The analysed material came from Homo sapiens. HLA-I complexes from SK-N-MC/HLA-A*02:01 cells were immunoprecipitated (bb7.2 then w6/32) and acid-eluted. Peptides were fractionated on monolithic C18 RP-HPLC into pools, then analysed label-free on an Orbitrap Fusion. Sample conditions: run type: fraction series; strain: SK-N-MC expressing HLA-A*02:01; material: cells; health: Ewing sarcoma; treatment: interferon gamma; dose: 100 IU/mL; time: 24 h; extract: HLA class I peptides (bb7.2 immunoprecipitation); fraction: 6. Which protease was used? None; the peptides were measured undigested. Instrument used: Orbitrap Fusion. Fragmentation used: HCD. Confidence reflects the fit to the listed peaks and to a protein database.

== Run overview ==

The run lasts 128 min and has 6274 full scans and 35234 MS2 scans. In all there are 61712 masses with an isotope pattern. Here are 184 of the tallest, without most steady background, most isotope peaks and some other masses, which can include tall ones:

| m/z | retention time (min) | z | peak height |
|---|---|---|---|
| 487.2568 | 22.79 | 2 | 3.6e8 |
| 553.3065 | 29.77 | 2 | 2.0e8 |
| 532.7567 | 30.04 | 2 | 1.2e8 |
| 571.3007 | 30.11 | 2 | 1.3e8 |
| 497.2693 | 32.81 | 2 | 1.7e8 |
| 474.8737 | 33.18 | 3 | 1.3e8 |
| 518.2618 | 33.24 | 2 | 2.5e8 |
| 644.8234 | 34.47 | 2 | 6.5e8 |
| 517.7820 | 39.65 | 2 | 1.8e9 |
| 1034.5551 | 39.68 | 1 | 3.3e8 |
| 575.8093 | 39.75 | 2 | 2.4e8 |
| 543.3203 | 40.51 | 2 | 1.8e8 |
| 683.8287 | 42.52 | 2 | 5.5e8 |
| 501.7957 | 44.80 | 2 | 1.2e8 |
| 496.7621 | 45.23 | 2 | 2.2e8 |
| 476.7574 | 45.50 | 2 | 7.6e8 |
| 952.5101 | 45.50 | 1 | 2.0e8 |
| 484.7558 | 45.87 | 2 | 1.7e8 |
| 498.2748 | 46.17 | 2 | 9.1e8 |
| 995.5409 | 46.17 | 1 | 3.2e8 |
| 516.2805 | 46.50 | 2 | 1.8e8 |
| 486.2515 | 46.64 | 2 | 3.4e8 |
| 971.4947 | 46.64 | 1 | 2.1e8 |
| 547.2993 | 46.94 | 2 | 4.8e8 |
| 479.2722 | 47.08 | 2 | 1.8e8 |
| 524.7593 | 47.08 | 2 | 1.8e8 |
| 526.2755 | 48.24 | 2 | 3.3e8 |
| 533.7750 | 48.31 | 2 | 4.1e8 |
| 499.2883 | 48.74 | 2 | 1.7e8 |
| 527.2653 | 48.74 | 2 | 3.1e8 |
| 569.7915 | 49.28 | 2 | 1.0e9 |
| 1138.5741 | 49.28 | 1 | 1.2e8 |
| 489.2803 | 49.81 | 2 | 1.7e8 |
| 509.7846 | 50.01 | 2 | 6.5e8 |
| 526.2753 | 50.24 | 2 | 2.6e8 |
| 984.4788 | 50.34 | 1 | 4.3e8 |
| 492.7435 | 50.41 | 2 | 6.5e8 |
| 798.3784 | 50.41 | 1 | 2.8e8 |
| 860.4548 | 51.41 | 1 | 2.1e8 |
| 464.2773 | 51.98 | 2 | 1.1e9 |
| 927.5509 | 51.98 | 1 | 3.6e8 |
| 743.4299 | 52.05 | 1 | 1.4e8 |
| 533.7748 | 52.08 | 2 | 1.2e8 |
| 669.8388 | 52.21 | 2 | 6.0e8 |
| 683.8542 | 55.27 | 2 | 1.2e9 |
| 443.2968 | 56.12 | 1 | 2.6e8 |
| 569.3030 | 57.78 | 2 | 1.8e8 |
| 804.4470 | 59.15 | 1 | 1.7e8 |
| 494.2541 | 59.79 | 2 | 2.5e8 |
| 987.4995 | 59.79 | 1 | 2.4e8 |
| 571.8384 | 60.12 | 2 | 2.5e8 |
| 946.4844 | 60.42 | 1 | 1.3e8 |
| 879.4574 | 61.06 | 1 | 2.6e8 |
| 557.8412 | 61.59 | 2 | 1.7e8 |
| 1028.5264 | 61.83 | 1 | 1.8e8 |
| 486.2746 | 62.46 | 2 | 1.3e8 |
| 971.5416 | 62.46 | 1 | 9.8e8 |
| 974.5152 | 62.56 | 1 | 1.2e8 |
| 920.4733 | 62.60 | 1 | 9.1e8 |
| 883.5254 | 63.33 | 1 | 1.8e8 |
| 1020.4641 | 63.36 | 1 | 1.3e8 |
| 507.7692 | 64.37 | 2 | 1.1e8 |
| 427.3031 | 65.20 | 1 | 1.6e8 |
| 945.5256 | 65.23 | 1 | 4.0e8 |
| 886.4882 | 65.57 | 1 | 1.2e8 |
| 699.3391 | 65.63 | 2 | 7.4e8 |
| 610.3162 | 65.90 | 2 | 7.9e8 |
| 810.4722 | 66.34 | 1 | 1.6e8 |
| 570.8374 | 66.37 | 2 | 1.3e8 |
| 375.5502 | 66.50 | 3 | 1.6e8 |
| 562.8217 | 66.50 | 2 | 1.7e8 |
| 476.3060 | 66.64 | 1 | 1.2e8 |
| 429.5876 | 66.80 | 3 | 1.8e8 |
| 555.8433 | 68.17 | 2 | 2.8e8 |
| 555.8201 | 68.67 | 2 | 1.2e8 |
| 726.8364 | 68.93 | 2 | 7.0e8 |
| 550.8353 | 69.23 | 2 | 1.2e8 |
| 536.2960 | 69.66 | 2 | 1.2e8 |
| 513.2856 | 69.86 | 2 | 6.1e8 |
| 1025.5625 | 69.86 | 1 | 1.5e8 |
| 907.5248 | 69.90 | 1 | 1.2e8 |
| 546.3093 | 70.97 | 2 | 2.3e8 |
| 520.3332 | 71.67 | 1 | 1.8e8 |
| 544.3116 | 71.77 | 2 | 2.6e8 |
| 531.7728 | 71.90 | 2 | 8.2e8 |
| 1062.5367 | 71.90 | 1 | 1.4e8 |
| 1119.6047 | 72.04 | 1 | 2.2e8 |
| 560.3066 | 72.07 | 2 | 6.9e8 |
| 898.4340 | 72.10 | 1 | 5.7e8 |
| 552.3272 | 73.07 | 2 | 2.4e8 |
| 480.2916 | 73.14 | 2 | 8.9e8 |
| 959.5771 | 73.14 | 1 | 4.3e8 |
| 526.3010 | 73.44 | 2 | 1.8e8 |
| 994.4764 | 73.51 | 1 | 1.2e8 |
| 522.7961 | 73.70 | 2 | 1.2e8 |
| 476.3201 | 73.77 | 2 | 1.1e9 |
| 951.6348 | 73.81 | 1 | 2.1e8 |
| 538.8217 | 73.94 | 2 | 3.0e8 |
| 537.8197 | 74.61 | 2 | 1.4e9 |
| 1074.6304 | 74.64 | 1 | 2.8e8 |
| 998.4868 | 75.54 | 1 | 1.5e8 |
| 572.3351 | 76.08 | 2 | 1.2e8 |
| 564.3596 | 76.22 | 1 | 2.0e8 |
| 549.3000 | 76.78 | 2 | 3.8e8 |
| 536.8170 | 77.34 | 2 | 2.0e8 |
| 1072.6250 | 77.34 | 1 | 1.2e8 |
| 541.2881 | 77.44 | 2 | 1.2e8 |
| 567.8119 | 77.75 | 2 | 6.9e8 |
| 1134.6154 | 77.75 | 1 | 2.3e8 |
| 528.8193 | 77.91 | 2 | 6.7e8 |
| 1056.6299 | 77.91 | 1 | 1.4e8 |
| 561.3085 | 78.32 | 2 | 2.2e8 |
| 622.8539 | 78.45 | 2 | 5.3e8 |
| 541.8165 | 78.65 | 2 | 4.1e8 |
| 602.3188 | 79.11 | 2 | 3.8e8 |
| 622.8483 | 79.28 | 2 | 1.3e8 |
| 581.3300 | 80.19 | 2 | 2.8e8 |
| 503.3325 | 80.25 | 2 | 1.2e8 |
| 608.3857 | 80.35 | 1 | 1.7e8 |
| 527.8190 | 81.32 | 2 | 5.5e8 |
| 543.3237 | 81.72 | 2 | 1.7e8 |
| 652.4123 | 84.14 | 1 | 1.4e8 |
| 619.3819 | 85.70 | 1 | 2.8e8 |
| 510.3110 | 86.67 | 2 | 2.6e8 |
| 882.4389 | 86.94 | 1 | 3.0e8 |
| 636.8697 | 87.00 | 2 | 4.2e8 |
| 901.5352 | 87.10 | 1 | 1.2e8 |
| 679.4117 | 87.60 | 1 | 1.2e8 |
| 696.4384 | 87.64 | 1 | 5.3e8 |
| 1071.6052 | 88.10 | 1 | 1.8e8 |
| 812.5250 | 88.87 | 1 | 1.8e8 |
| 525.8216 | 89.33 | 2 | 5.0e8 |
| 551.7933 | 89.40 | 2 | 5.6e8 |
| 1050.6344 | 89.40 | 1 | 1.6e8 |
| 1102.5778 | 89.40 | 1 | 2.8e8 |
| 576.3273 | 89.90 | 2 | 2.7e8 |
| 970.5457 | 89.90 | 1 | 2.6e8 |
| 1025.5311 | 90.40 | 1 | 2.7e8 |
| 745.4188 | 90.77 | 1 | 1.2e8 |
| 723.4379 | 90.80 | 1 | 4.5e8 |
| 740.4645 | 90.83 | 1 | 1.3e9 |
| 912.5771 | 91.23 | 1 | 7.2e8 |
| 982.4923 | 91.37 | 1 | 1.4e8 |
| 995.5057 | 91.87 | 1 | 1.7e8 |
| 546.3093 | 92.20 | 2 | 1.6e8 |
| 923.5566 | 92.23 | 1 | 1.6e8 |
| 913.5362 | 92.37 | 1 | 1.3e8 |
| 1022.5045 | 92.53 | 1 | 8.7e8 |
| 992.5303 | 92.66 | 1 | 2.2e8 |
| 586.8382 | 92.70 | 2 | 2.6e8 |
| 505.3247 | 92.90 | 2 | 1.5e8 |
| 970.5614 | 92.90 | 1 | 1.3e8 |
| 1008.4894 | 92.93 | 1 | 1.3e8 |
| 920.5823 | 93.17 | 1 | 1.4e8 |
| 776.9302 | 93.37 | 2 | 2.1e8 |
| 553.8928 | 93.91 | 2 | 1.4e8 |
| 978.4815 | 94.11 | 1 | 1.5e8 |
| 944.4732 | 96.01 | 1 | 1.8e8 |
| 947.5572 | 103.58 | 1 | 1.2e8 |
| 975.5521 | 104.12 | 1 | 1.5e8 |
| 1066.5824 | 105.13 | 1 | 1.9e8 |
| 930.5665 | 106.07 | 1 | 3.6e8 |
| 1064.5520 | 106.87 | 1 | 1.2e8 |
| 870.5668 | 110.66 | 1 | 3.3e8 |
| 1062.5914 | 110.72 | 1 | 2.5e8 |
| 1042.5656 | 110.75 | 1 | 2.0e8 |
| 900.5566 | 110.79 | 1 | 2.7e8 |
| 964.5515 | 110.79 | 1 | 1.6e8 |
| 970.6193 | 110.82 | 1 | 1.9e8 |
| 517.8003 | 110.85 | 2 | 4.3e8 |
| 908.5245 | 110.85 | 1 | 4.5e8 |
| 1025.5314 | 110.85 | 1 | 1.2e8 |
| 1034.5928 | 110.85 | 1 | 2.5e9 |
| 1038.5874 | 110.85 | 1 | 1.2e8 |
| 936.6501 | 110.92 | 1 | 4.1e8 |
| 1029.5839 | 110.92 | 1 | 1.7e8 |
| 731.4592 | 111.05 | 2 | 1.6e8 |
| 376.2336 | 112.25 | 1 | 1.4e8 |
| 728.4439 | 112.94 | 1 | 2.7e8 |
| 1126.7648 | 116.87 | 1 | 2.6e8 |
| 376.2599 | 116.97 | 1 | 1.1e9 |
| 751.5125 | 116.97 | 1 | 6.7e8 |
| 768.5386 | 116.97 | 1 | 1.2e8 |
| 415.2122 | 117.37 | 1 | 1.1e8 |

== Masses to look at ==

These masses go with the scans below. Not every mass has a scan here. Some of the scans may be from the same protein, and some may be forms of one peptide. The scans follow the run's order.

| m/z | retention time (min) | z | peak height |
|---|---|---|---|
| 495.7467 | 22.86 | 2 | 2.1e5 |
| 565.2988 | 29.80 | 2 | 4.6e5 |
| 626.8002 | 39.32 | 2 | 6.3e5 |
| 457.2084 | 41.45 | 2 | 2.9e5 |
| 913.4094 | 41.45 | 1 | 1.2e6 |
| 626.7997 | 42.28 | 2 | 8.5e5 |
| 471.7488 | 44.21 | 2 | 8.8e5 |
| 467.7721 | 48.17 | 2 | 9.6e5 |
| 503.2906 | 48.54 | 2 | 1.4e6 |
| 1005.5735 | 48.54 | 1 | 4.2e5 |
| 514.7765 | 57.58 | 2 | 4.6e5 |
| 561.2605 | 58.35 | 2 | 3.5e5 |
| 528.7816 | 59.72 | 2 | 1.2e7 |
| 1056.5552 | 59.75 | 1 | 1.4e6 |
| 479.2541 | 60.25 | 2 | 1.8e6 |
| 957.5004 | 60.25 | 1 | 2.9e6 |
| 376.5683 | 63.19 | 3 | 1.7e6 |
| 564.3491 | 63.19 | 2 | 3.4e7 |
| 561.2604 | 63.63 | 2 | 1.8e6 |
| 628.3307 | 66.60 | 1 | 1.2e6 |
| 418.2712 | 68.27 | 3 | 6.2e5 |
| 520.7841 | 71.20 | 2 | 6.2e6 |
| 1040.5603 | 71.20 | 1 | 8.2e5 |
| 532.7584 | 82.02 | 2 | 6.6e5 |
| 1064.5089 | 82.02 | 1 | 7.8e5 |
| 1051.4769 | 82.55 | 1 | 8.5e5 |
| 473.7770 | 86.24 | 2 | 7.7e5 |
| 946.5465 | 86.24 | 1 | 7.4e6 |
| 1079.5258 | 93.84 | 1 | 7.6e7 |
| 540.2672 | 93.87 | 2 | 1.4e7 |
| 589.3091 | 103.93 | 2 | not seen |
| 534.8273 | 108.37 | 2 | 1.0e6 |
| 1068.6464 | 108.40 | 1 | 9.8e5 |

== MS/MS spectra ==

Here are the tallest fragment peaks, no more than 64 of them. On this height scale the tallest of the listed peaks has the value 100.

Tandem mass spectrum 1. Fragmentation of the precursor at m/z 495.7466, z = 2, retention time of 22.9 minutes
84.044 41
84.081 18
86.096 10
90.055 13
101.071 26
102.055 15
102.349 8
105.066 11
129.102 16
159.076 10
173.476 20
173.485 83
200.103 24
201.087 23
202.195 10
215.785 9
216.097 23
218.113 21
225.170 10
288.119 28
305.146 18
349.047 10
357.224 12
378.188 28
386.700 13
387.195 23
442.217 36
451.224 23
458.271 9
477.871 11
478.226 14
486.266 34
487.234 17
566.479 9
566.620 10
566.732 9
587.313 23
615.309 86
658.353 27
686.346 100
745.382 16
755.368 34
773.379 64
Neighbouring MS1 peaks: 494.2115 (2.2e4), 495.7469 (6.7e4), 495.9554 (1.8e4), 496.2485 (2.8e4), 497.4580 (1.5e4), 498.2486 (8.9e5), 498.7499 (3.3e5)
Explained peaks: {"90.055": "y1 +A", "218.113": "y2 +Q", "305.146": "y3 +S", "357.224": "b3 +RLS", "486.266": "b4 +E", "615.309": "b5 +E", "686.346": "b6 +A", "773.379": "b7 +S", "387.195": "b7(2+)", "451.224": "b8(2+) +Q", "200.103": "y2-H2O", "201.087": "y2-NH3", "288.119": "y3-NH3", "755.368": "b7-H2O", "378.188": "b7-H2O(2+)", "442.217": "b8-H2O(2+)", "458.271": "a4", "587.313": "a5", "658.353": "a6", "745.382": "a7", "487.234": "prec-NH3(2+)", "159.076": "int. AS", "216.097": "int. SQ", "84.044": "E-H2O immonium", "86.096": "L/I immonium", "101.071": "Q immonium", "102.055": "E immonium"}
Suggested sequence: RLSEEASQA
ID confidence: 99%
Close rivals: none

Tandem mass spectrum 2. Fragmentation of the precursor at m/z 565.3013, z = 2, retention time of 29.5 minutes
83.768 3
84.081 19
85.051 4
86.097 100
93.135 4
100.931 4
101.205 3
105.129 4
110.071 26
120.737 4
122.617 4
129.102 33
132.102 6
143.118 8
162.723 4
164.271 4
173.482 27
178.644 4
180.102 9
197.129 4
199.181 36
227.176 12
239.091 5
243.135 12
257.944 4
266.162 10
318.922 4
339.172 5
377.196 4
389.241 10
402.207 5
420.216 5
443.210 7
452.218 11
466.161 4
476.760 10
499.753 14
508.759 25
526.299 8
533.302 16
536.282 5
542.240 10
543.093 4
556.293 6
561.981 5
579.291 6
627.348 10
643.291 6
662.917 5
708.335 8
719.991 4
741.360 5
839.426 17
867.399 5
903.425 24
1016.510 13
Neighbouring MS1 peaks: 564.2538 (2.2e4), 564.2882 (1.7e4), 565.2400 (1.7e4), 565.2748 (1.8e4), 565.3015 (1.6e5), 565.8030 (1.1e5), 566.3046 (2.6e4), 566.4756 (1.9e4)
Explained peaks: {"132.102": "y1 +L", "389.241": "y3 +KE", "526.299": "y4 +H", "627.348": "y5 +T", "903.425": "y7 +M(ox)E", "452.218": "y7(2+)", "1016.510": "y8 +L", "508.759": "y8(2+)", "227.176": "b2 +IL", "741.360": "b6", "499.753": "b8(2+) +KE", "243.135": "y2-H2O", "839.426": "y7-CH4SO", "420.216": "y7-CH4SO(2+)", "443.210": "y7-H2O(2+)", "476.760": "y8-CH4SO(2+)", "199.181": "a2", "533.302": "prec-CH4SO(2+)", "556.293": "prec-H2O(2+)", "266.162": "int. HK", "84.081": "K-NH3 immonium", "86.097": "L/I immonium", "110.071": "H immonium"}
Suggested sequence: ILM(ox)ETHKEL
ID confidence: 99%
Close rivals: none

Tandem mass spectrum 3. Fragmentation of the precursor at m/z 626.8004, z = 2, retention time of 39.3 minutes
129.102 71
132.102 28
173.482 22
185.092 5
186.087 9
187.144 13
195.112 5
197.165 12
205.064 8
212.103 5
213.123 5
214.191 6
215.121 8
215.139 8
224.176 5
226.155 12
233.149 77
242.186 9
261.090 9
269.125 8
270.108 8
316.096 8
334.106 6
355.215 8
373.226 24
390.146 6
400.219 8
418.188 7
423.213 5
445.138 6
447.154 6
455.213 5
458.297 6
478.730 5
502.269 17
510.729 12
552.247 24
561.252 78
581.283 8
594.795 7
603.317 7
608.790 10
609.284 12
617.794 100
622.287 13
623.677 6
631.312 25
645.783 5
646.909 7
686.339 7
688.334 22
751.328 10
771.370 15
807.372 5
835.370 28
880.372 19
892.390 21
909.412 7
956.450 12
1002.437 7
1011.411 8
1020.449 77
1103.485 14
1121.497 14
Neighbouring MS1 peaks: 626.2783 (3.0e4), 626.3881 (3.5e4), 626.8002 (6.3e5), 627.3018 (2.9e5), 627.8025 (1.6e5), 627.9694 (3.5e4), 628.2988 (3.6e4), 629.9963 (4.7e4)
Explained peaks: {"132.102": "y1 +I", "233.149": "y2 +T", "622.287": "y6", "751.328": "y7 +E", "880.372": "y8 +E", "1011.411": "y9 +M", "242.186": "b2 +KI", "373.226": "b3 +M", "502.269": "b4 +E", "631.312": "b5 +E", "688.334": "b6 +G", "835.370": "b7 +M(ox)", "418.188": "b7(2+)", "892.390": "b8 +G", "1020.449": "b9 +Q", "510.729": "b9(2+)", "1121.497": "b10 +T", "561.252": "b10(2+)", "215.139": "y2-H2O", "400.219": "y4-H2O", "224.176": "b2-H2O", "355.215": "b3-H2O", "771.370": "b7-CH4SO", "956.450": "b9-CH4SO", "1002.437": "b9-H2O", "1103.485": "b10-H2O", "552.247": "b10-H2O(2+)", "214.191": "a2", "603.317": "a5", "807.372": "a7", "617.794": "prec-H2O(2+)", "186.087": "int. GQ", "205.064": "int. GM(ox)", "261.090": "int. ME", "316.096": "int. EGM(ox)-H2O", "334.106": "int. EGM(ox)", "390.146": "int. GM(ox)GQ", "447.154": "int. MEEG"}
Suggested sequence: KIMEEGM(ox)GQTI
ID confidence: 99%
Close rivals: none

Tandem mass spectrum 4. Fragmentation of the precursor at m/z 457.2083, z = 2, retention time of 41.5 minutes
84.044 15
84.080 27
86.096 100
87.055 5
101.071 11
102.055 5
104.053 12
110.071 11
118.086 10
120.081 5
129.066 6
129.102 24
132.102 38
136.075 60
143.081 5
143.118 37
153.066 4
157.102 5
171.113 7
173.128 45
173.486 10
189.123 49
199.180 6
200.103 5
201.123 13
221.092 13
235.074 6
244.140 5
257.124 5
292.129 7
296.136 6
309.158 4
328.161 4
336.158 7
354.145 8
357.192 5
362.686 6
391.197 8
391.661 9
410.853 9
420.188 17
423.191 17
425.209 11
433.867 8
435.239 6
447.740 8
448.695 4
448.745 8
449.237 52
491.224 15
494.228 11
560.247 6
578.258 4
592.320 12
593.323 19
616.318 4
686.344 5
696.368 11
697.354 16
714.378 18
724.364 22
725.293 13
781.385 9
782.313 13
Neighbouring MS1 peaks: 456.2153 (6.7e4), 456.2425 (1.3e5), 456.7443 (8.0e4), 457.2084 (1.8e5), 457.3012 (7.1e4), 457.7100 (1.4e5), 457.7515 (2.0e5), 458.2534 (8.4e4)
Explained peaks: {"132.102": "y1 +L", "189.123": "y2 +G", "336.158": "y3 +M(ox)", "423.191": "y4 +S", "494.228": "y5 +A", "221.092": "b2 +YG", "292.129": "b3 +A", "420.188": "b4 +Q", "491.224": "b5 +A", "578.258": "b6 +S", "725.293": "b7 +M(ox)", "782.313": "b8 +G", "171.113": "y2-H2O", "686.344": "y8-CH4SO", "560.247": "b6-H2O", "425.209": "prec-CH4SO(2+)", "448.695": "prec-NH3(2+)", "129.066": "int. GA", "200.103": "int. AQ", "235.074": "int. SM(ox)", "257.124": "int. GAQ", "328.161": "int. GAQA", "84.044": "Q-NH3 immonium", "86.096": "L/I immonium", "101.071": "Q immonium", "104.053": "M immonium", "136.075": "Y immonium"}
Suggested sequence: YGAQASM(ox)GL
ID confidence: 99%
Close rivals: none

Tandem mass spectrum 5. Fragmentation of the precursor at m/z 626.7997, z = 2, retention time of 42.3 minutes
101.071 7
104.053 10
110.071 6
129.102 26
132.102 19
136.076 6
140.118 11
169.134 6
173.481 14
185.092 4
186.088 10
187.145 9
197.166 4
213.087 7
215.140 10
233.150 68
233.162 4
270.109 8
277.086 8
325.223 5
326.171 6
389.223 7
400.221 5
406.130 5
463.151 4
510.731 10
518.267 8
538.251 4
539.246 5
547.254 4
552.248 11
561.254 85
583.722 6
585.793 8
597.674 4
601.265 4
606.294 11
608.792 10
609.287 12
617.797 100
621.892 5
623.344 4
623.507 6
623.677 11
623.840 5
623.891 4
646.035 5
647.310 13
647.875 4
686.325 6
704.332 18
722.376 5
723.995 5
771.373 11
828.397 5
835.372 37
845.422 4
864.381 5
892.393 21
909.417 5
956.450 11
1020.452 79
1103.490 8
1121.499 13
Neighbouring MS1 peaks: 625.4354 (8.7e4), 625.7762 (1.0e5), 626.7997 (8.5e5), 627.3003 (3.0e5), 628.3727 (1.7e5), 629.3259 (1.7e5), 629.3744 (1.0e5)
The same precursor as scan 3, but 3 min later. A modification may sit on another residue here, which would move the fragments between the two sites. Recurring here: scan 3's b7, b8, b9, b9(2+), b10, b10(2+), y1 and y2.
Explained peaks: {"132.102": "y1 +I", "233.150": "y2 +T", "606.294": "y6", "864.381": "y8 +EE", "389.223": "b3 +KIM(ox)", "518.267": "b4 +E", "647.310": "b5 +E", "704.332": "b6 +G", "835.372": "b7 +M", "892.393": "b8 +G", "1020.452": "b9 +Q", "510.731": "b9(2+)", "1121.499": "b10 +T", "561.254": "b10(2+)", "215.140": "y2-H2O", "400.221": "y4-H2O", "325.223": "b3-CH4SO", "686.325": "b6-H2O", "771.373": "b7-CH4SO", "828.397": "b8-CH4SO", "956.450": "b9-CH4SO", "1103.490": "b10-H2O", "552.248": "b10-H2O(2+)", "617.797": "prec-H2O(2+)", "186.088": "int. GQ", "277.086": "int. M(ox)E", "406.130": "int. M(ox)EE", "463.151": "int. M(ox)EEG", "101.071": "Q immonium", "104.053": "M immonium"}
Suggested sequence: KIM(ox)EEGMGQTI
ID confidence: 99%
Close rivals: none

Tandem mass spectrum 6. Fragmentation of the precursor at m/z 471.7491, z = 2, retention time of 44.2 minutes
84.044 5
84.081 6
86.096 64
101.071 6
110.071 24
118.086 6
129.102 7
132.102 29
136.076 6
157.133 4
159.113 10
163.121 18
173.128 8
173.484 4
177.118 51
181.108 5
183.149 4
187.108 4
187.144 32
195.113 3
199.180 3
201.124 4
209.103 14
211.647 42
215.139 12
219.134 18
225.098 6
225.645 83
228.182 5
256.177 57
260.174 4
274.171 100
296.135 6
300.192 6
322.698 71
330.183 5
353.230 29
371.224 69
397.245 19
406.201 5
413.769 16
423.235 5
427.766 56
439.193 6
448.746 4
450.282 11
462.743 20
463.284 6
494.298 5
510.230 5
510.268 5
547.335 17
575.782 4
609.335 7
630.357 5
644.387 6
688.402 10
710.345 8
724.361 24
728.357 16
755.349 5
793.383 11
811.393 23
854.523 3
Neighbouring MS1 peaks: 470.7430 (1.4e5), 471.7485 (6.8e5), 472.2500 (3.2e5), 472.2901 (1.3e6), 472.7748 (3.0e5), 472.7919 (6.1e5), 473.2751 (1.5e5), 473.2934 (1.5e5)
Explained peaks: {"132.102": "y1 +L", "219.134": "y2 +S", "728.357": "y7", "215.139": "b2 +TL", "423.235": "b4 +AH", "510.268": "b5 +S", "609.335": "b6 +V", "724.361": "b7 +D", "811.393": "b8 +S", "406.201": "b8(2+)", "201.124": "y2-H2O", "710.345": "y7-H2O", "793.383": "b8-H2O", "187.144": "a2", "462.743": "prec-H2O(2+)", "296.135": "int. AHS", "439.193": "int. HSVD", "86.096": "L/I immonium", "110.071": "H immonium"}
Suggested sequence: TLAHSVDSL
ID confidence: 99%
Close rivals: none
Apparently also in the isolation window: RVPPPPPIA (2+, m/z 472.29): b2 256.177, y3 300.192, b3 353.230, y4 397.245, b4 450.282, y5 494.298, b5 547.335, b6 644.387, y7 688.402, b8 854.523

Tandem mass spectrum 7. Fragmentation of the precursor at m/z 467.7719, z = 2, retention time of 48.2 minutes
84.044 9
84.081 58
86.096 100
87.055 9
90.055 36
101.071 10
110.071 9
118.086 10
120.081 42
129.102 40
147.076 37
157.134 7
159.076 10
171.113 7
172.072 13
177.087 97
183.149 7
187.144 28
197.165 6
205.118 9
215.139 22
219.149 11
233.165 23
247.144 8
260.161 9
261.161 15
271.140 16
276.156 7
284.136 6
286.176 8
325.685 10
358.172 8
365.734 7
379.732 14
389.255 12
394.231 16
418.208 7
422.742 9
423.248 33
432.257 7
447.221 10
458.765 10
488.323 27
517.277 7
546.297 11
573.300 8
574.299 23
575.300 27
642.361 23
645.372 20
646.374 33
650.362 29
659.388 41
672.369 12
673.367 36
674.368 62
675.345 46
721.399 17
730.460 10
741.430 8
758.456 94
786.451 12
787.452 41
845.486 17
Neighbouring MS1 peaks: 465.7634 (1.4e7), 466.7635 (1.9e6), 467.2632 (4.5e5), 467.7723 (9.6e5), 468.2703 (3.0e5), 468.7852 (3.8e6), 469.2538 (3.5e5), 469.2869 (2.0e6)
Explained peaks: {"90.055": "y1 +A", "177.087": "y2 +S", "276.156": "y3 +V", "447.221": "y5 +GN", "389.255": "b3 +KIF", "488.323": "b4 +V", "659.388": "b6 +GN", "758.456": "b7 +V", "379.732": "b7(2+)", "845.486": "b8 +S", "423.248": "b8(2+)", "159.076": "y2-H2O", "675.345": "y7-H2O", "642.361": "b6-NH3", "741.430": "b7-NH3", "730.460": "a7", "458.765": "prec-H2O(2+)", "172.072": "int. GN", "219.149": "int. FV-CO", "233.165": "int. IF-CO", "247.144": "int. FV", "261.161": "int. IF", "271.140": "int. VGN", "358.172": "int. GNVS", "418.208": "int. FVGN", "84.081": "K-NH3 immonium", "86.096": "L/I immonium", "87.055": "N immonium", "120.081": "F immonium"}
Suggested sequence: KIFVGNVSA
ID confidence: 99%
Close rivals: none

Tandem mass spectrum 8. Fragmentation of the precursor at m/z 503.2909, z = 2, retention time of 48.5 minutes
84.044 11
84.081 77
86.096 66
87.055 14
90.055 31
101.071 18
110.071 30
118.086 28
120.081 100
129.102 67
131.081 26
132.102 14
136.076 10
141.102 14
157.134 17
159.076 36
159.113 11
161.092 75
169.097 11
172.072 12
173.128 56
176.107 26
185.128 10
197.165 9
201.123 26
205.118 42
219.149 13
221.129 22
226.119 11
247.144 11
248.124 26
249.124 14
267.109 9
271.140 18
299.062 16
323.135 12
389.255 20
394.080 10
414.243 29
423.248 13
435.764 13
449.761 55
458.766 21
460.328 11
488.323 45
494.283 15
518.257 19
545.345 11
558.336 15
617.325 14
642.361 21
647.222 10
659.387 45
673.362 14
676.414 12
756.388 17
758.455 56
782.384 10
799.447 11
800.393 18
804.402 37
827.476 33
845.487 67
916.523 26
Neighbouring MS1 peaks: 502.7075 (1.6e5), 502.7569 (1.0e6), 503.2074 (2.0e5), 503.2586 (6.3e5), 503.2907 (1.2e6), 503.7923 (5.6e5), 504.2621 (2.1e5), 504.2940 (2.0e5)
Compared with scan 7, this peptide measures about 71.04 Da heavier. The peaks in common include that scan's b3, b4, b6, b7, b8, b8(2+) and y1. Moved by the same mass: that scan's y2 to 248.124 (y3 here), y5 to 518.257 (y6 here).
Explained peaks: {"90.055": "y1 +A", "161.092": "y2 +A", "248.124": "y3 +S", "518.257": "y6 +GNV", "617.325": "y7 +V", "389.255": "b3 +KIF", "488.323": "b4 +V", "545.345": "b5 +G", "659.387": "b6 +N", "758.455": "b7 +V", "845.487": "b8 +S", "423.248": "b8(2+)", "916.523": "b9 +A", "458.766": "b9(2+)", "642.361": "b6-NH3", "827.476": "b8-H2O", "414.243": "b8-H2O(2+)", "449.761": "b9-H2O(2+)", "460.328": "a4", "494.283": "prec-H2O(2+)", "131.081": "int. SA-CO", "159.076": "int. SA", "172.072": "int. GN", "219.149": "int. FV-CO", "247.144": "int. FV", "271.140": "int. VGN", "84.081": "K-NH3 immonium", "86.096": "L/I immonium", "87.055": "N immonium", "120.081": "F immonium"}
Suggested sequence: KIFVGNVSAA
ID confidence: 99%
Close rivals: none

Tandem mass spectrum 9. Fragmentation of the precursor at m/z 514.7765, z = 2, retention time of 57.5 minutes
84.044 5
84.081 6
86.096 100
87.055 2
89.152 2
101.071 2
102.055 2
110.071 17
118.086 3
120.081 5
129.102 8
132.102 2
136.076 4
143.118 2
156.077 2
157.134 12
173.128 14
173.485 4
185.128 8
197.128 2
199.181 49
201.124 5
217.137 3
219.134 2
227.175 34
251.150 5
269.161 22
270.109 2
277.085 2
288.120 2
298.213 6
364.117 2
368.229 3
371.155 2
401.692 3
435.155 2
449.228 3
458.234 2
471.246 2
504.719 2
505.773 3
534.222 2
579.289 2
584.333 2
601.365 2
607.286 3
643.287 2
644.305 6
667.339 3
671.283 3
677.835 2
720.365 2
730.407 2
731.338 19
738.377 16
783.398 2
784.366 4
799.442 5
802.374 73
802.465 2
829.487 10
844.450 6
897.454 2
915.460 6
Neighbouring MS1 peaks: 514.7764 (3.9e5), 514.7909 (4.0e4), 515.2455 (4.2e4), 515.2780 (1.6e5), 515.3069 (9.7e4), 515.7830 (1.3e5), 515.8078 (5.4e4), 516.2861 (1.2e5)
Explained peaks: {"132.102": "y1 +L", "269.161": "y2 +H", "368.229": "y3 +V", "644.305": "y5 +EM(ox)", "731.338": "y6 +S", "802.374": "y7 +A", "401.692": "y7(2+)", "915.460": "y8 +L", "458.234": "y8(2+)", "227.175": "b2 +LL", "298.213": "b3 +A", "897.454": "b8", "449.228": "b8(2+)", "251.150": "y2-H2O", "667.339": "y6-CH4SO", "738.377": "y7-CH4SO", "784.366": "y7-H2O", "199.181": "a2", "505.773": "prec-H2O(2+)", "157.134": "int. LA-CO", "185.128": "int. LA", "270.109": "int. ASE-H2O", "277.085": "int. EM(ox)", "288.120": "int. ASE", "364.117": "int. SEM(ox)", "435.155": "int. ASEM(ox)", "84.044": "E-H2O immonium", "86.096": "L/I immonium", "102.055": "E immonium", "110.071": "H immonium"}
Suggested sequence: LLASEM(ox)VHL
ID confidence: 99%
Close rivals: none

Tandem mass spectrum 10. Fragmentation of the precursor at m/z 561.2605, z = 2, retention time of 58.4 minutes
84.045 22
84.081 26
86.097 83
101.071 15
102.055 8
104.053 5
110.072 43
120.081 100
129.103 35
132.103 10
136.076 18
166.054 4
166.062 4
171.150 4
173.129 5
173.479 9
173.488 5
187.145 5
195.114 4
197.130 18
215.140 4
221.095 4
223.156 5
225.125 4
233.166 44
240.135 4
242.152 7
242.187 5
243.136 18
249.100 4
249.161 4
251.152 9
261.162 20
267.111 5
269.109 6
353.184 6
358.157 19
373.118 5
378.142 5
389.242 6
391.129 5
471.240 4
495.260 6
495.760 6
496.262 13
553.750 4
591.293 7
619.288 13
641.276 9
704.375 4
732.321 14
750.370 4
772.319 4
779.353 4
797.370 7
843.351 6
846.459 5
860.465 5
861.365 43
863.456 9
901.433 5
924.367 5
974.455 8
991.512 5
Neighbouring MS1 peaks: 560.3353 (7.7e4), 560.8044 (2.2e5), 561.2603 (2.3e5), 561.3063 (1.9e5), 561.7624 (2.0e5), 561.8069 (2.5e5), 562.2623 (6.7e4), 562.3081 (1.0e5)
Explained peaks: {"221.095": "y2 +MA", "358.157": "y3 +H", "471.240": "y4 +I", "732.321": "y6 +NM(ox)", "861.365": "y7 +E", "974.455": "y8 +L", "261.162": "b2 +FL", "901.433": "b7", "797.370": "y7-CH4SO", "843.351": "y7-H2O", "233.166": "a2", "215.140": "int. LE-CO", "223.156": "int. IH-CO", "225.125": "int. LE-H2O", "243.136": "int. LE", "251.152": "int. IH", "269.109": "int. HM", "373.118": "int. ENM(ox)-H2O", "391.129": "int. ENM(ox)", "84.045": "E-H2O immonium", "86.097": "L/I immonium", "102.055": "E immonium", "104.053": "M immonium", "110.072": "H immonium", "120.081": "F immonium"}
Suggested sequence: FLENM(ox)IHMA
ID confidence: 99%
Close rivals: none

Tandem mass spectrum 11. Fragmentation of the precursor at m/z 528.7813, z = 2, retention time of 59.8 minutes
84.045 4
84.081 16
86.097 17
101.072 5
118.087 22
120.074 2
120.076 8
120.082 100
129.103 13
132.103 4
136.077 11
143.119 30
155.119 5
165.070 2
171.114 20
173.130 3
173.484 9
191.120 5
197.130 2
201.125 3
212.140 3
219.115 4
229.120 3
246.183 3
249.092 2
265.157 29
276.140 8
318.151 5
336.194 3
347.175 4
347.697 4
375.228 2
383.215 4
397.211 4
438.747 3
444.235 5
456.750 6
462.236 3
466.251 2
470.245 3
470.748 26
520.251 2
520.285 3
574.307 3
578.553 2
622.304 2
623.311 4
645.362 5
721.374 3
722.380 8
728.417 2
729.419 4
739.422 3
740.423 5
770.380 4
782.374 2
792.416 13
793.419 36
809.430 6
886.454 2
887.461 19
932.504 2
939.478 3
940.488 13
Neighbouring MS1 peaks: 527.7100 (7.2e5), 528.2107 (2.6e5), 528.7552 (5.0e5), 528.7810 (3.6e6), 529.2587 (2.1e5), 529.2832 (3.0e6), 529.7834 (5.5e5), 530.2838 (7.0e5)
Explained peaks: {"118.087": "y1 +V", "265.157": "y2 +F", "336.194": "y3 +A", "739.422": "y6 +KQF", "886.454": "y7 +M(ox)", "171.114": "b2 +AV", "318.151": "b3 +M(ox)", "574.307": "b5 +KQ", "721.374": "b6 +F", "792.416": "b7 +A", "939.478": "b8 +F", "470.245": "b8(2+)", "728.417": "b7-CH4SO", "143.119": "a2", "191.120": "int. FA-CO", "219.115": "int. FA", "276.140": "int. M(ox)K", "347.175": "int. QFA", "84.045": "Q-NH3 immonium", "84.081": "K-NH3 immonium", "101.072": "Q immonium", "120.082": "F immonium"}
Suggested sequence: AVM(ox)KQFAFV
ID confidence: 99%
Close rivals: none

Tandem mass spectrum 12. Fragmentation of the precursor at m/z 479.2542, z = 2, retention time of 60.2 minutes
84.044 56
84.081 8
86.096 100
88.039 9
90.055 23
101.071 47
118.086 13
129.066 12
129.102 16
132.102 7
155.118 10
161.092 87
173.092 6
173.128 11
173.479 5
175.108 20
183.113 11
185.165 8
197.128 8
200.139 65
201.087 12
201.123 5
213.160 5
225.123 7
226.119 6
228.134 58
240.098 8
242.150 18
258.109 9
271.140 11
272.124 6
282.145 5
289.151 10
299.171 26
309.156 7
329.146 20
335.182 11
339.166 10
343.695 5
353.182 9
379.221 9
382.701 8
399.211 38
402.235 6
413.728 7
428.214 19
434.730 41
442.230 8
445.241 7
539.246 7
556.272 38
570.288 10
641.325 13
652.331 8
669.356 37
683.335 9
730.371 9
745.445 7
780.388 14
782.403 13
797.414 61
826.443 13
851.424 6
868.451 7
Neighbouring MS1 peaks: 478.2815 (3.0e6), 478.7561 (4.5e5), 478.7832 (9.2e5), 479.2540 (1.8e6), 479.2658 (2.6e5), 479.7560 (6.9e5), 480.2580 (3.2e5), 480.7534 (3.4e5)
Explained peaks: {"90.055": "y1 +A", "161.092": "y2 +A", "289.151": "y3 +Q", "402.235": "y4 +L", "730.371": "y7 +AEQ", "228.134": "b2 +NL", "299.171": "b3 +A", "428.214": "b4 +E", "556.272": "b5 +Q", "669.356": "b6 +L", "797.414": "b7 +Q", "868.451": "b8 +A", "271.140": "y3-H2O", "272.124": "y3-NH3", "641.325": "y6-H2O", "282.145": "b3-NH3", "539.246": "b5-NH3", "652.331": "b6-NH3", "780.388": "b7-NH3", "851.424": "b8-NH3", "200.139": "a2", "173.092": "int. AE-CO", "201.087": "int. AE", "240.098": "int. EQ-H2O", "242.150": "int. QL", "258.109": "int. EQ", "329.146": "int. AEQ", "442.230": "int. LAEQ", "84.044": "E-H2O immonium", "86.096": "L/I immonium", "101.071": "Q immonium"}
Suggested sequence: NLAEQLQAA
ID confidence: 99%
Close rivals: none

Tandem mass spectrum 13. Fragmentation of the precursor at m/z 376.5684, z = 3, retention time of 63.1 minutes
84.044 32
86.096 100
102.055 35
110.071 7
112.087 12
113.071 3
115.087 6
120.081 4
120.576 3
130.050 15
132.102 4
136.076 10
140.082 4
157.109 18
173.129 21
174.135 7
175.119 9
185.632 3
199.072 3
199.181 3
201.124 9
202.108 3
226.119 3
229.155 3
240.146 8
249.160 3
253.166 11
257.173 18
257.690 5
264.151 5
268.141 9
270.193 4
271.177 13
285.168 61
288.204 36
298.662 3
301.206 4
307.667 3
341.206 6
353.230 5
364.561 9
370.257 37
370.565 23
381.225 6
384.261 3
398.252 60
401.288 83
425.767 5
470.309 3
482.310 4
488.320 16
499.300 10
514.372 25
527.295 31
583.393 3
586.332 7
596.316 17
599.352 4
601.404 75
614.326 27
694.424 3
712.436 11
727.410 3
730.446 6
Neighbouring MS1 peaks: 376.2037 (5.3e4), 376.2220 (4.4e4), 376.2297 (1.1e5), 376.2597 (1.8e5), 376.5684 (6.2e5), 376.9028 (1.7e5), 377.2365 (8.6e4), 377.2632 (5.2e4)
Explained peaks: {"132.102": "y1 +L", "288.204": "y2 +R", "401.288": "y3 +I", "514.372": "y4 +L", "257.690": "y4(2+)", "601.404": "y5 +S", "301.206": "y5(2+)", "730.446": "y6 +E", "285.168": "b2 +RQ", "398.252": "b3 +L", "527.295": "b4 +E", "264.151": "b4(2+)", "614.326": "b5 +S", "307.667": "b5(2+)", "727.410": "b6 +L", "270.193": "y2-H2O", "271.177": "y2-NH3", "384.261": "y3-NH3", "583.393": "y5-H2O", "712.436": "y6-H2O", "268.141": "b2-NH3", "381.225": "b3-NH3", "596.316": "b5-H2O", "298.662": "b5-H2O(2+)", "257.173": "a2", "370.257": "a3", "499.300": "a4", "586.332": "a5", "370.565": "prec-H2O(3+)", "173.129": "int. SL-CO", "201.124": "int. SL", "470.309": "int. SLIR", "84.044": "E-H2O immonium", "86.096": "L/I immonium", "102.055": "E immonium", "112.087": "R-NH3 immonium"}
Suggested sequence: RQLESLIRL
ID confidence: 99%
Close rivals: none

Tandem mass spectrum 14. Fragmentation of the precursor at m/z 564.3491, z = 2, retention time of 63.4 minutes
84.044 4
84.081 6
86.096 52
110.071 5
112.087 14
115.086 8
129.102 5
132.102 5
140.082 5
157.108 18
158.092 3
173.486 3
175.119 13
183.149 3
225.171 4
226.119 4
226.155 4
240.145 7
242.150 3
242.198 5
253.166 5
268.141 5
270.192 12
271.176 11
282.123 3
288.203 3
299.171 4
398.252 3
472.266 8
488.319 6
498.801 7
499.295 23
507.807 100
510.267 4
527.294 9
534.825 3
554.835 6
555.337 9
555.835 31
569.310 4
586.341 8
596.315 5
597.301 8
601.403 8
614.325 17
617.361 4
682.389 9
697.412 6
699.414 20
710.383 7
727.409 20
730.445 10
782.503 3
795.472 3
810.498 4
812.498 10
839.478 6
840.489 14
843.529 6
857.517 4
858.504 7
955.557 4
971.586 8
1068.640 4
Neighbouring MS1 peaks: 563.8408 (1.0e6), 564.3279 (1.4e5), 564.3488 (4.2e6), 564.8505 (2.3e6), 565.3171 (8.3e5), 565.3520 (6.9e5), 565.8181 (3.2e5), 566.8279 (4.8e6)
Same neutral mass as scan 13, at another charge and at about the same time. Shared peaks include scan 13's b3, b4, b5, b6, y1, y2, y5 and y6.
Explained peaks: {"132.102": "y1 +L", "288.203": "y2 +R", "601.403": "y5 +SLI", "730.445": "y6 +E", "843.529": "y7 +L", "971.586": "y8 +Q", "398.252": "b3 +RQL", "527.294": "b4 +E", "614.325": "b5 +S", "727.409": "b6 +L", "840.489": "b7 +I", "498.801": "b8(2+) +R", "270.192": "y2-H2O", "271.176": "y2-NH3", "268.141": "b2-NH3", "510.267": "b4-NH3", "596.315": "b5-H2O", "597.301": "b5-NH3", "710.383": "b6-NH3", "499.295": "a4", "699.414": "a6", "812.498": "a7", "555.337": "prec-H2O(2+)", "555.835": "prec-NH3(2+)", "84.044": "E-H2O immonium", "86.096": "L/I immonium", "112.087": "R-NH3 immonium"}
Suggested sequence: RQLESLIRL
ID confidence: 99%
Close rivals: none

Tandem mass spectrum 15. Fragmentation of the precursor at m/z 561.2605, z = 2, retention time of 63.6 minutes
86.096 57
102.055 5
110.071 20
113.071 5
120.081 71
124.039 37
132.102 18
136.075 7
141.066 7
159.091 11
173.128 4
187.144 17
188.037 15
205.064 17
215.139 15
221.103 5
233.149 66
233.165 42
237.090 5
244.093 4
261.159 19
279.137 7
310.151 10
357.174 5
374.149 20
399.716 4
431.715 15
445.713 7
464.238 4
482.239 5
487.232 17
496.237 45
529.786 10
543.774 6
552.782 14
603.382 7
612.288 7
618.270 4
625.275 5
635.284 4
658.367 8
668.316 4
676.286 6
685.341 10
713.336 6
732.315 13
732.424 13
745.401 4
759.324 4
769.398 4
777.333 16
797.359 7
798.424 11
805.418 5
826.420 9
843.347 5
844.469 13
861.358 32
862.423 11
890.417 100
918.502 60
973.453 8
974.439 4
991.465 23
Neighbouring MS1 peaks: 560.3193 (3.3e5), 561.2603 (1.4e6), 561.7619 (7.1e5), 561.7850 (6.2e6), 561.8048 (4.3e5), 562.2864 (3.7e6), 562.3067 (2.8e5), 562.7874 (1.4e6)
The same precursor as scan 10, but 5 min later. A modification may sit on another residue here, which would move the fragments between the two sites. The peaks in common include that scan's b2, y6, y7 and y8.
Explained peaks: {"237.090": "y2 +M(ox)A", "374.149": "y3 +H", "487.232": "y4 +I", "618.270": "y5 +M", "732.315": "y6 +N", "861.358": "y7 +E", "974.439": "y8 +L", "261.159": "b2 +FL", "635.284": "b5 +ENM", "310.151": "y3-CH4SO", "668.316": "y6-CH4SO", "797.359": "y7-CH4SO", "843.347": "y7-H2O", "233.165": "a2", "357.174": "int. LEN", "86.096": "L/I immonium", "102.055": "E immonium", "110.071": "H immonium", "120.081": "F immonium"}
Suggested sequence: FLENMIHM(ox)A
ID confidence: 99%
Close rivals: none
Apparently also in the isolation window: GM(ox)WERTLTI (2+, m/z 561.79): y1 132.102, b2 205.064, y2 233.149, y5 603.382, b5 676.286, y6 732.424, b6 777.333, b7 890.417, y7 918.502, b8 991.465

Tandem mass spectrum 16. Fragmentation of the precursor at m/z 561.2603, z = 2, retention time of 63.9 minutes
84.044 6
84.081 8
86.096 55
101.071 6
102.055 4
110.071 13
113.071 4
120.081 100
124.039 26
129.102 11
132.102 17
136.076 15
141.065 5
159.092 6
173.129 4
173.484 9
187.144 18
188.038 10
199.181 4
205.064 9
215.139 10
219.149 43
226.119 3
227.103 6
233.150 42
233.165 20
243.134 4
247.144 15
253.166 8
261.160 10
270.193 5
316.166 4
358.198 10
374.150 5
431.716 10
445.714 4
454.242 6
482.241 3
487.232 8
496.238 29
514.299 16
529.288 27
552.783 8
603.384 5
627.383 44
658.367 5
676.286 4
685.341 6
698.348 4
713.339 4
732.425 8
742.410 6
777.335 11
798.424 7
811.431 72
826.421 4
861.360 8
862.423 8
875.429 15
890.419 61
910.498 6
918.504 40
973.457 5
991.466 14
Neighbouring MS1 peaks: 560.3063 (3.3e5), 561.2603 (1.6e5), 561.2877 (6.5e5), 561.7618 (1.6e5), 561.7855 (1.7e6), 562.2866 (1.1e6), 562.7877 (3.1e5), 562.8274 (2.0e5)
Same precursor as scan 15 and at about the same time. Shared peaks include scan 15's b2, y3, y4 and y7.
Explained peaks: {"374.150": "y3 +HM(ox)A", "487.232": "y4 +I", "861.360": "y7 +ENM", "261.160": "b2 +FL", "233.165": "a2", "496.238": "int. NMIH", "84.044": "E-H2O immonium", "86.096": "L/I immonium", "102.055": "E immonium", "110.071": "H immonium", "120.081": "F immonium"}
Suggested sequence: FLENMIHM(ox)A
ID confidence: 85%
Close rivals: none of these (prob. 15%)
Apparently also in the isolation window: GM(ox)WERTLTI (2+, m/z 561.79): y1 132.102, b2 205.064, y2 233.150, y5 603.384, b5 676.286, y6 732.425, b6 777.335, b7 890.419, y7 918.504, b8 991.466

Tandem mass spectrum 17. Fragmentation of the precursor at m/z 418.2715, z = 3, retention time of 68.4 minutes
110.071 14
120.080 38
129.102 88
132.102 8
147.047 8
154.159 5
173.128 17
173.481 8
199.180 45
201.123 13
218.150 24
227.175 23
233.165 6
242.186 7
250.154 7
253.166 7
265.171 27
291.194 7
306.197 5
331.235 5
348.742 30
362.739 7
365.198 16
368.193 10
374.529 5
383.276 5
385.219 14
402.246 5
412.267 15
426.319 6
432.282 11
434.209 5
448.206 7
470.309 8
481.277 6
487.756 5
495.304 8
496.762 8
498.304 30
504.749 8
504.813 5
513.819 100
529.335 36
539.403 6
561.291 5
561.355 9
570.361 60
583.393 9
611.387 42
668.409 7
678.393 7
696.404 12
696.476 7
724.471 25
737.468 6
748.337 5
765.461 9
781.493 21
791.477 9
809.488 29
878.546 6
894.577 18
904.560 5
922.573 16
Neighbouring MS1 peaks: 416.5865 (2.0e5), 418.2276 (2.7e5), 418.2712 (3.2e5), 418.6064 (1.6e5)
Explained peaks: {"218.150": "y2 +KA", "331.235": "y3 +L", "432.282": "y4 +T", "529.335": "y5 +P", "265.171": "y5(2+)", "513.819": "y9(2+)", "570.361": "y10(2+) +L", "227.175": "b2 +IL", "611.387": "b5 +LRD", "306.197": "b5(2+)", "724.471": "b6 +L", "362.739": "b6(2+)", "922.573": "b8 +PT", "201.123": "y2-NH3", "504.813": "y9-H2O(2+)", "561.355": "y10-H2O(2+)", "904.560": "b8-H2O", "199.180": "a2", "583.393": "a5", "696.476": "a6", "894.577": "a8", "412.267": "prec-H2O(3+)", "242.186": "int. LK", "383.276": "int. LLR", "385.219": "int. LRD", "498.304": "int. LLRD"}
Suggested sequence: ILLRDLPTLKA
ID confidence: 99%
Close rivals: none

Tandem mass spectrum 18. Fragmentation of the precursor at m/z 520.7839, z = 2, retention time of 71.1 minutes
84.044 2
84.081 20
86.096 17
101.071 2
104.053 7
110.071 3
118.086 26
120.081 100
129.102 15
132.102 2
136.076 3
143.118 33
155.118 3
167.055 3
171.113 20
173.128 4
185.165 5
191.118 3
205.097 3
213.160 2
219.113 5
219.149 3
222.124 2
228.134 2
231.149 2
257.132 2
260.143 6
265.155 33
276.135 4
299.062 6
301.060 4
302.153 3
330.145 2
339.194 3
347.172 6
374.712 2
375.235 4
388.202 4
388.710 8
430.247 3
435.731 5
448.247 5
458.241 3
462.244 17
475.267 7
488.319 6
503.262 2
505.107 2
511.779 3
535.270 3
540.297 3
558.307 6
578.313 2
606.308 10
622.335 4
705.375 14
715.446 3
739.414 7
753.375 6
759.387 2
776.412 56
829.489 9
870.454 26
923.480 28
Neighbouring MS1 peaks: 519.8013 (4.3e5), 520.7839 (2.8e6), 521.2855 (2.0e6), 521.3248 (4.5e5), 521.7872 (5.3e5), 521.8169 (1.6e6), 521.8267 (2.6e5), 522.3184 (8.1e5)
Compared with scan 11, the neutral mass is about 15.99 Da lighter. Recurring here: scan 11's b2, y1, y2 and y6. Moved by the same mass: scan 11's b3 to 302.153, b5 to 558.307, b6 to 705.375, b7 to 776.412, b8 to 923.480.
Explained peaks: {"118.086": "y1 +V", "265.155": "y2 +F", "739.414": "y6", "870.454": "y7 +M", "435.731": "y7(2+)", "171.113": "b2 +AV", "302.153": "b3 +M", "430.247": "b4 +K", "558.307": "b5 +Q", "705.375": "b6 +F", "776.412": "b7 +A", "388.710": "b7(2+)", "923.480": "b8 +F", "462.244": "b8(2+)", "540.297": "b5-H2O", "759.387": "b7-NH3", "143.118": "a2", "511.779": "prec-H2O(2+)", "191.118": "int. FA-CO", "219.113": "int. FA", "260.143": "int. MK", "276.135": "int. QF", "347.172": "int. QFA", "388.202": "int. MKQ", "475.267": "int. KQFA", "535.270": "int. MKQF", "84.044": "Q-NH3 immonium", "84.081": "K-NH3 immonium", "101.071": "Q immonium", "104.053": "M immonium", "120.081": "F immonium"}
Suggested sequence: AVMKQFAFV
ID confidence: 99%
Close rivals: none
Apparently also in the isolation window: VLNNLISRI (2+, m/z 521.32): y1 132.102, b2 213.160, y3 375.235, y4 488.319, y6 715.446, y7 829.489

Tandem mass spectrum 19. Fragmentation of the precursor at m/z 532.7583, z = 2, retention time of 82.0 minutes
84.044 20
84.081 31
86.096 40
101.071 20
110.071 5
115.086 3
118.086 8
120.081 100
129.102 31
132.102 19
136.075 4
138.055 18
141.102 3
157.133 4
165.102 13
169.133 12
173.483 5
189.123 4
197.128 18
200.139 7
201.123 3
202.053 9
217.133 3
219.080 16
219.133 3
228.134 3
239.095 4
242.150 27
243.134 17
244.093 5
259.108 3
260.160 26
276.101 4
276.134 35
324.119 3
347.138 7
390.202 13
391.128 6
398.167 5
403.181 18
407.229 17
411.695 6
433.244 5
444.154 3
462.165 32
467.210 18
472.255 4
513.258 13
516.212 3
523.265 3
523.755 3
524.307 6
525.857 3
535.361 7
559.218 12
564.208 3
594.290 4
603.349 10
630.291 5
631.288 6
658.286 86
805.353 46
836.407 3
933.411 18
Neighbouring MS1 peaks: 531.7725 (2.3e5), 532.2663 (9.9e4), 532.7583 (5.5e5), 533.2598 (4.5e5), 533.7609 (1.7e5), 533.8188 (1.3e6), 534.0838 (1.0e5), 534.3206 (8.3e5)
Explained peaks: {"132.102": "y1 +L", "260.160": "y2 +Q", "407.229": "y3 +F", "603.349": "y5 +PV", "219.080": "b2 +AM(ox)", "347.138": "b3 +Q", "462.165": "b4 +D", "559.218": "b5 +P", "658.286": "b6 +V", "805.353": "b7 +F", "933.411": "b8 +Q", "242.150": "y2-H2O", "243.134": "y2-NH3", "390.202": "y3-NH3", "398.167": "b4-CH4SO", "444.154": "b4-H2O", "594.290": "b6-CH4SO", "630.291": "a6", "523.755": "prec-H2O(2+)", "169.133": "int. PV-CO", "197.128": "int. PV", "244.093": "int. QD", "276.101": "int. M(ox)Q", "276.134": "int. FQ", "391.128": "int. M(ox)QD", "472.255": "int. PVFQ", "84.044": "Q-NH3 immonium", "86.096": "L/I immonium", "101.071": "Q immonium", "120.081": "F immonium"}
Suggested sequence: AM(ox)QDPVFQL
ID confidence: 99%
Close rivals: none

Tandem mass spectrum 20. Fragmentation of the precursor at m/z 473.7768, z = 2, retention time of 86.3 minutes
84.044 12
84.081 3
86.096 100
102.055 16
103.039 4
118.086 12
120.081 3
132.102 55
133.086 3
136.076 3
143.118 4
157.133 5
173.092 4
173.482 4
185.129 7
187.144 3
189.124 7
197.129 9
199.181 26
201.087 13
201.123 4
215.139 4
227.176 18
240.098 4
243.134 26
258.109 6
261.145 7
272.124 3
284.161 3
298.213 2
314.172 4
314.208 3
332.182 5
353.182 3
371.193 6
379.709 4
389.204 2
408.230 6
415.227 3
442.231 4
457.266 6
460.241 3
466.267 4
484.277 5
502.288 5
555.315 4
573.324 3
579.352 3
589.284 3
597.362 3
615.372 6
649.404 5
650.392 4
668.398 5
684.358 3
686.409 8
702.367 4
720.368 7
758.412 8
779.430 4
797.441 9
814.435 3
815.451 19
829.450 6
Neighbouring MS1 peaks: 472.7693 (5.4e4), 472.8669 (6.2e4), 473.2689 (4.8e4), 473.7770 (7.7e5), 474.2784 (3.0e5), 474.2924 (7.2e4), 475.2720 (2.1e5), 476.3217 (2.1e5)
Explained peaks: {"132.102": "y1 +L", "261.145": "y2 +E", "332.182": "y3 +A", "227.176": "b2 +LL", "314.208": "b3 +S", "502.288": "b5 +ST", "615.372": "b6 +L", "686.409": "b7 +A", "815.451": "b8 +E", "243.134": "y2-H2O", "314.172": "y3-H2O", "702.367": "y7-H2O", "484.277": "b5-H2O", "597.362": "b6-H2O", "668.398": "b7-H2O", "797.441": "b8-H2O", "199.181": "a2", "157.133": "int. LA-CO", "173.092": "int. AE-CO", "185.129": "int. LA", "187.144": "int. TL-CO", "197.129": "int. TL-H2O", "201.087": "int. AE", "201.123": "int. LS", "215.139": "int. TL", "389.204": "int. LSST", "84.044": "E-H2O immonium", "86.096": "L/I immonium", "102.055": "E immonium"}
Suggested sequence: LLSSTLAEL
ID confidence: 99%
Close rivals: none

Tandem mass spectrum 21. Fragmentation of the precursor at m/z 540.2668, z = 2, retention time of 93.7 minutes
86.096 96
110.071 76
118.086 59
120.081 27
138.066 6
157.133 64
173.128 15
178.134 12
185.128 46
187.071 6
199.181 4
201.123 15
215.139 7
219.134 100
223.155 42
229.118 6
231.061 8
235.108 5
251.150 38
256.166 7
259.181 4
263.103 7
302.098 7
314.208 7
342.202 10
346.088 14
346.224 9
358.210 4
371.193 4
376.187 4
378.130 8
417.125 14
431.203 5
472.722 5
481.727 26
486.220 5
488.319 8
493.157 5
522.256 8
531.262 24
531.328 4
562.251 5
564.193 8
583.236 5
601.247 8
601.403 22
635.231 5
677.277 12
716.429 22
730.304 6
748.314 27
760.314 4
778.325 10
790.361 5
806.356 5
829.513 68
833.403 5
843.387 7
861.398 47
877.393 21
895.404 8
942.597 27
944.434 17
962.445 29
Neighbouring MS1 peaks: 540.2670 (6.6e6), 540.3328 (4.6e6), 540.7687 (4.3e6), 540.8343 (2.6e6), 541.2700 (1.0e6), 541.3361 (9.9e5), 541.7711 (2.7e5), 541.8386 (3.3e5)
Explained peaks: {"118.086": "y1 +V", "219.134": "y2 +T", "895.404": "y8", "185.128": "b2 +AL", "256.166": "b3 +A", "371.193": "b4 +D", "486.220": "b5 +D", "601.247": "b6 +D", "748.314": "b7 +F", "861.398": "b8 +L", "962.445": "b9 +T", "201.123": "y2-H2O", "314.208": "y3-H2O", "806.356": "y7-H2O", "877.393": "y8-H2O", "583.236": "b6-H2O", "730.304": "b7-H2O", "843.387": "b8-H2O", "944.434": "b9-H2O", "157.133": "a2", "833.403": "a8", "531.262": "prec-H2O(2+)", "187.071": "int. AD", "215.139": "int. LT", "231.061": "int. DD", "235.108": "int. DF-CO", "263.103": "int. DF", "302.098": "int. ADD", "346.088": "int. DDD", "376.187": "int. DFL", "378.130": "int. DDF", "417.125": "int. ADDD", "493.157": "int. DDDF", "86.096": "L/I immonium", "120.081": "F immonium"}
Suggested sequence: ALADDDFLTV
ID confidence: 99%
Close rivals: none

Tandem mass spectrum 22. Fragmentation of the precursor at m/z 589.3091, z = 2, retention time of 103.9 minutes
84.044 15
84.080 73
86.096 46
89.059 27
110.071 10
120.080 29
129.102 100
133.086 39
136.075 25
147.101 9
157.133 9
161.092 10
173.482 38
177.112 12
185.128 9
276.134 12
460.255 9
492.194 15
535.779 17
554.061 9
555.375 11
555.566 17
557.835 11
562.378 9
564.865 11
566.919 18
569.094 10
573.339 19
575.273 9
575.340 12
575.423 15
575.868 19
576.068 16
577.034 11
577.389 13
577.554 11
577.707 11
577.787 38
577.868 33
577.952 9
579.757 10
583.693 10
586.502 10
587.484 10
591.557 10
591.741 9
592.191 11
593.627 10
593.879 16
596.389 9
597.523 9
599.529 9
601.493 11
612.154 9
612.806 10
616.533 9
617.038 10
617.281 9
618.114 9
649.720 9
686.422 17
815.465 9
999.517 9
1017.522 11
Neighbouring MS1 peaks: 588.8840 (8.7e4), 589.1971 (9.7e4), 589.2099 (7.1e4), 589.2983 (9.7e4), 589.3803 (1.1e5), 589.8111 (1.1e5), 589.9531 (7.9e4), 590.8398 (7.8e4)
Explained peaks: {"161.092": "y2 +AA", "492.194": "y5 +EDS", "185.128": "b2 +AL", "460.255": "b4 +FQ", "573.339": "b5 +L", "686.422": "b6 +L", "815.465": "b7 +E", "1017.522": "b9 +DS", "999.517": "b9-H2O", "157.133": "a2", "84.044": "E-H2O immonium", "86.096": "L/I immonium", "120.080": "F immonium"}
Suggested sequence: ALFQLLEDSAA
ID confidence: 99%
Close rivals: none

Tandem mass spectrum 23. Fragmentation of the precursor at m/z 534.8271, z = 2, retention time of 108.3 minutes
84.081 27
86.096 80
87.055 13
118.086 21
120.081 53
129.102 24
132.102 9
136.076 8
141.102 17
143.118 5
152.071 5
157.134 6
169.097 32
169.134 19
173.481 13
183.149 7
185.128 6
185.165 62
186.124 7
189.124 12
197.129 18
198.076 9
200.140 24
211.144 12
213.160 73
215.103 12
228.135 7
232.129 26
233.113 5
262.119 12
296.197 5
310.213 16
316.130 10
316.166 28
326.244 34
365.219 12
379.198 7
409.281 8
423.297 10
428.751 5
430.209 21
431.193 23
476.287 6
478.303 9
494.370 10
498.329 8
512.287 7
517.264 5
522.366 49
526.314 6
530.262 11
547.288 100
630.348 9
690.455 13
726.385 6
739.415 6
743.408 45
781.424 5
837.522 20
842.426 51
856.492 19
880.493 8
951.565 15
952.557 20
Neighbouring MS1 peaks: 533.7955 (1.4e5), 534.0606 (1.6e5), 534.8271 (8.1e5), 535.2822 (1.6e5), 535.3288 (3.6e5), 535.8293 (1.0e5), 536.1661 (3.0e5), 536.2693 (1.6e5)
Explained peaks: {"118.086": "y1 +V", "232.129": "y2 +N", "379.198": "y3 +F", "547.288": "y5 +PA", "743.408": "y7 +PV", "856.492": "y8 +L", "213.160": "b2 +VI", "326.244": "b3 +L", "423.297": "b4 +P", "522.366": "b5 +V", "690.455": "b7 +PA", "837.522": "b8 +F", "951.565": "b9 +N", "215.103": "y2-NH3", "530.262": "y5-NH3", "726.385": "y7-NH3", "952.557": "y9-NH3", "185.165": "a2", "494.370": "a5", "526.314": "prec-NH3(2+)", "141.102": "int. PA-CO", "169.097": "int. PA", "169.134": "int. PV-CO", "183.149": "int. LP-CO", "197.129": "int. PV", "211.144": "int. LP", "262.119": "int. FN", "310.213": "int. LPV", "316.166": "int. PAF", "365.219": "int. PVPA", "430.209": "int. PAFN", "512.287": "int. PVPAF", "86.096": "L/I immonium", "87.055": "N immonium", "120.081": "F immonium"}
Suggested sequence: VILPVPAFNV
ID confidence: 99%
Close rivals: none

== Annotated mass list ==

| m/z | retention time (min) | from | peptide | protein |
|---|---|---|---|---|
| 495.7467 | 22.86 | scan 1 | RLSEEASQA | MCM4 |
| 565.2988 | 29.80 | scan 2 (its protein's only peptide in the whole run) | ILM(ox)ETHKEL | LYSMD4 (rests on one peptide) |
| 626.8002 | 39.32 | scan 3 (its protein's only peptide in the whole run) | KIMEEGM(ox)GQTI | ARIH1 (rests on one peptide) |
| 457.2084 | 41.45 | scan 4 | YGAQASM(ox)GL | RBM14 |
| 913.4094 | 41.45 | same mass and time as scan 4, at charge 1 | YGAQASM(ox)GL | RBM14 |
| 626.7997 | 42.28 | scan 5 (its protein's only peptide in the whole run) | KIM(ox)EEGMGQTI | ARIH1 (rests on one peptide) |
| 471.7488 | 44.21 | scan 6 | TLAHSVDSL | GPRASP2 |
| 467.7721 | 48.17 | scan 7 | KIFVGNVSA | RBM14 |
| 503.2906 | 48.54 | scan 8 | KIFVGNVSAA | RBM14 |
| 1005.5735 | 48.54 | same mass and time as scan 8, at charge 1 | KIFVGNVSAA | RBM14 |
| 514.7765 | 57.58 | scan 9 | LLASEM(ox)VHL | CAMSAP2 |
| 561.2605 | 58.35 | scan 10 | FLENM(ox)IHMA | GPRASP2 |
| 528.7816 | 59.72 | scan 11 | AVM(ox)KQFAFV | RBM14 |
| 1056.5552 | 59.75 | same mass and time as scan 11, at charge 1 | AVM(ox)KQFAFV | RBM14 |
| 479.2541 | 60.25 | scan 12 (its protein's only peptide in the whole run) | NLAEQLQAA | AIRIM (rests on one peptide) |
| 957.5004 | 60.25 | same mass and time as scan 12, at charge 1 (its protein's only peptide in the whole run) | NLAEQLQAA | AIRIM (rests on one peptide) |
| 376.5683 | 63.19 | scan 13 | RQLESLIRL | MCM4 (or a close relative) |
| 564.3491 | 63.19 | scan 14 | RQLESLIRL | MCM4 (or a close relative) |
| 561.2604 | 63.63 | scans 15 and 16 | FLENMIHM(ox)A | GPRASP2 |
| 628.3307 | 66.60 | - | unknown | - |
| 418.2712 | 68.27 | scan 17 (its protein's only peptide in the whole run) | ILLRDLPTLKA | FAM174B (rests on one peptide) |
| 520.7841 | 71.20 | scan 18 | AVMKQFAFV | RBM14 |
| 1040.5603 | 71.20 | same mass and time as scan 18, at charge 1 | AVMKQFAFV | RBM14 |
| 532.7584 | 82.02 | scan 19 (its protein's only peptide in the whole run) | AM(ox)QDPVFQL | GOLGA1 (rests on one peptide) |
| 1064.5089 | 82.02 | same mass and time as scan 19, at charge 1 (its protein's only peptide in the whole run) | AM(ox)QDPVFQL | GOLGA1 (rests on one peptide) |
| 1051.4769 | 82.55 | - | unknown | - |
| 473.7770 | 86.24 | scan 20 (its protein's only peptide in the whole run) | LLSSTLAEL | TRIP6 (rests on one peptide) |
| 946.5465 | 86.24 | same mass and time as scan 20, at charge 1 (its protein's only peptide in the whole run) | LLSSTLAEL | TRIP6 (rests on one peptide) |
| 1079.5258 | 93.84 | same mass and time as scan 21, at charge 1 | ALADDDFLTV | MCM4 |
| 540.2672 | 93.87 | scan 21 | ALADDDFLTV | MCM4 |
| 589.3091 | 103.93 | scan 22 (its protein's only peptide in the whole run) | ALFQLLEDSAA | TPGS1 (rests on one peptide) |
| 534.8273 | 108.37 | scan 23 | VILPVPAFNV | ENO1 |
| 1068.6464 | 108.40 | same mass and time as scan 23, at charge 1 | VILPVPAFNV | ENO1 |

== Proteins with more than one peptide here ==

- Scans 1, 13, 14 and 21: 3 peptides of DNA replication licensing factor MCM4 (MCM4, P33991). These scans cover residues 701-709, 732-740 and 846-855 of its 863 residues. 1 of the peptides could also come from a close relative.
- Scans 4, 7, 8, 11 and 18: 4 peptides of RNA-binding protein 14 (RBM14, Q96PK6). These scans cover residues 32-40, 80-89 and 474-482 of its 669 residues.
- Scans 6, 10, 15 and 16: 2 peptides of G-protein coupled receptor-associated sorting protein 2 (GPRASP2, Q96D09). These scans cover residues 658-666 and 686-694 of its 838 residues.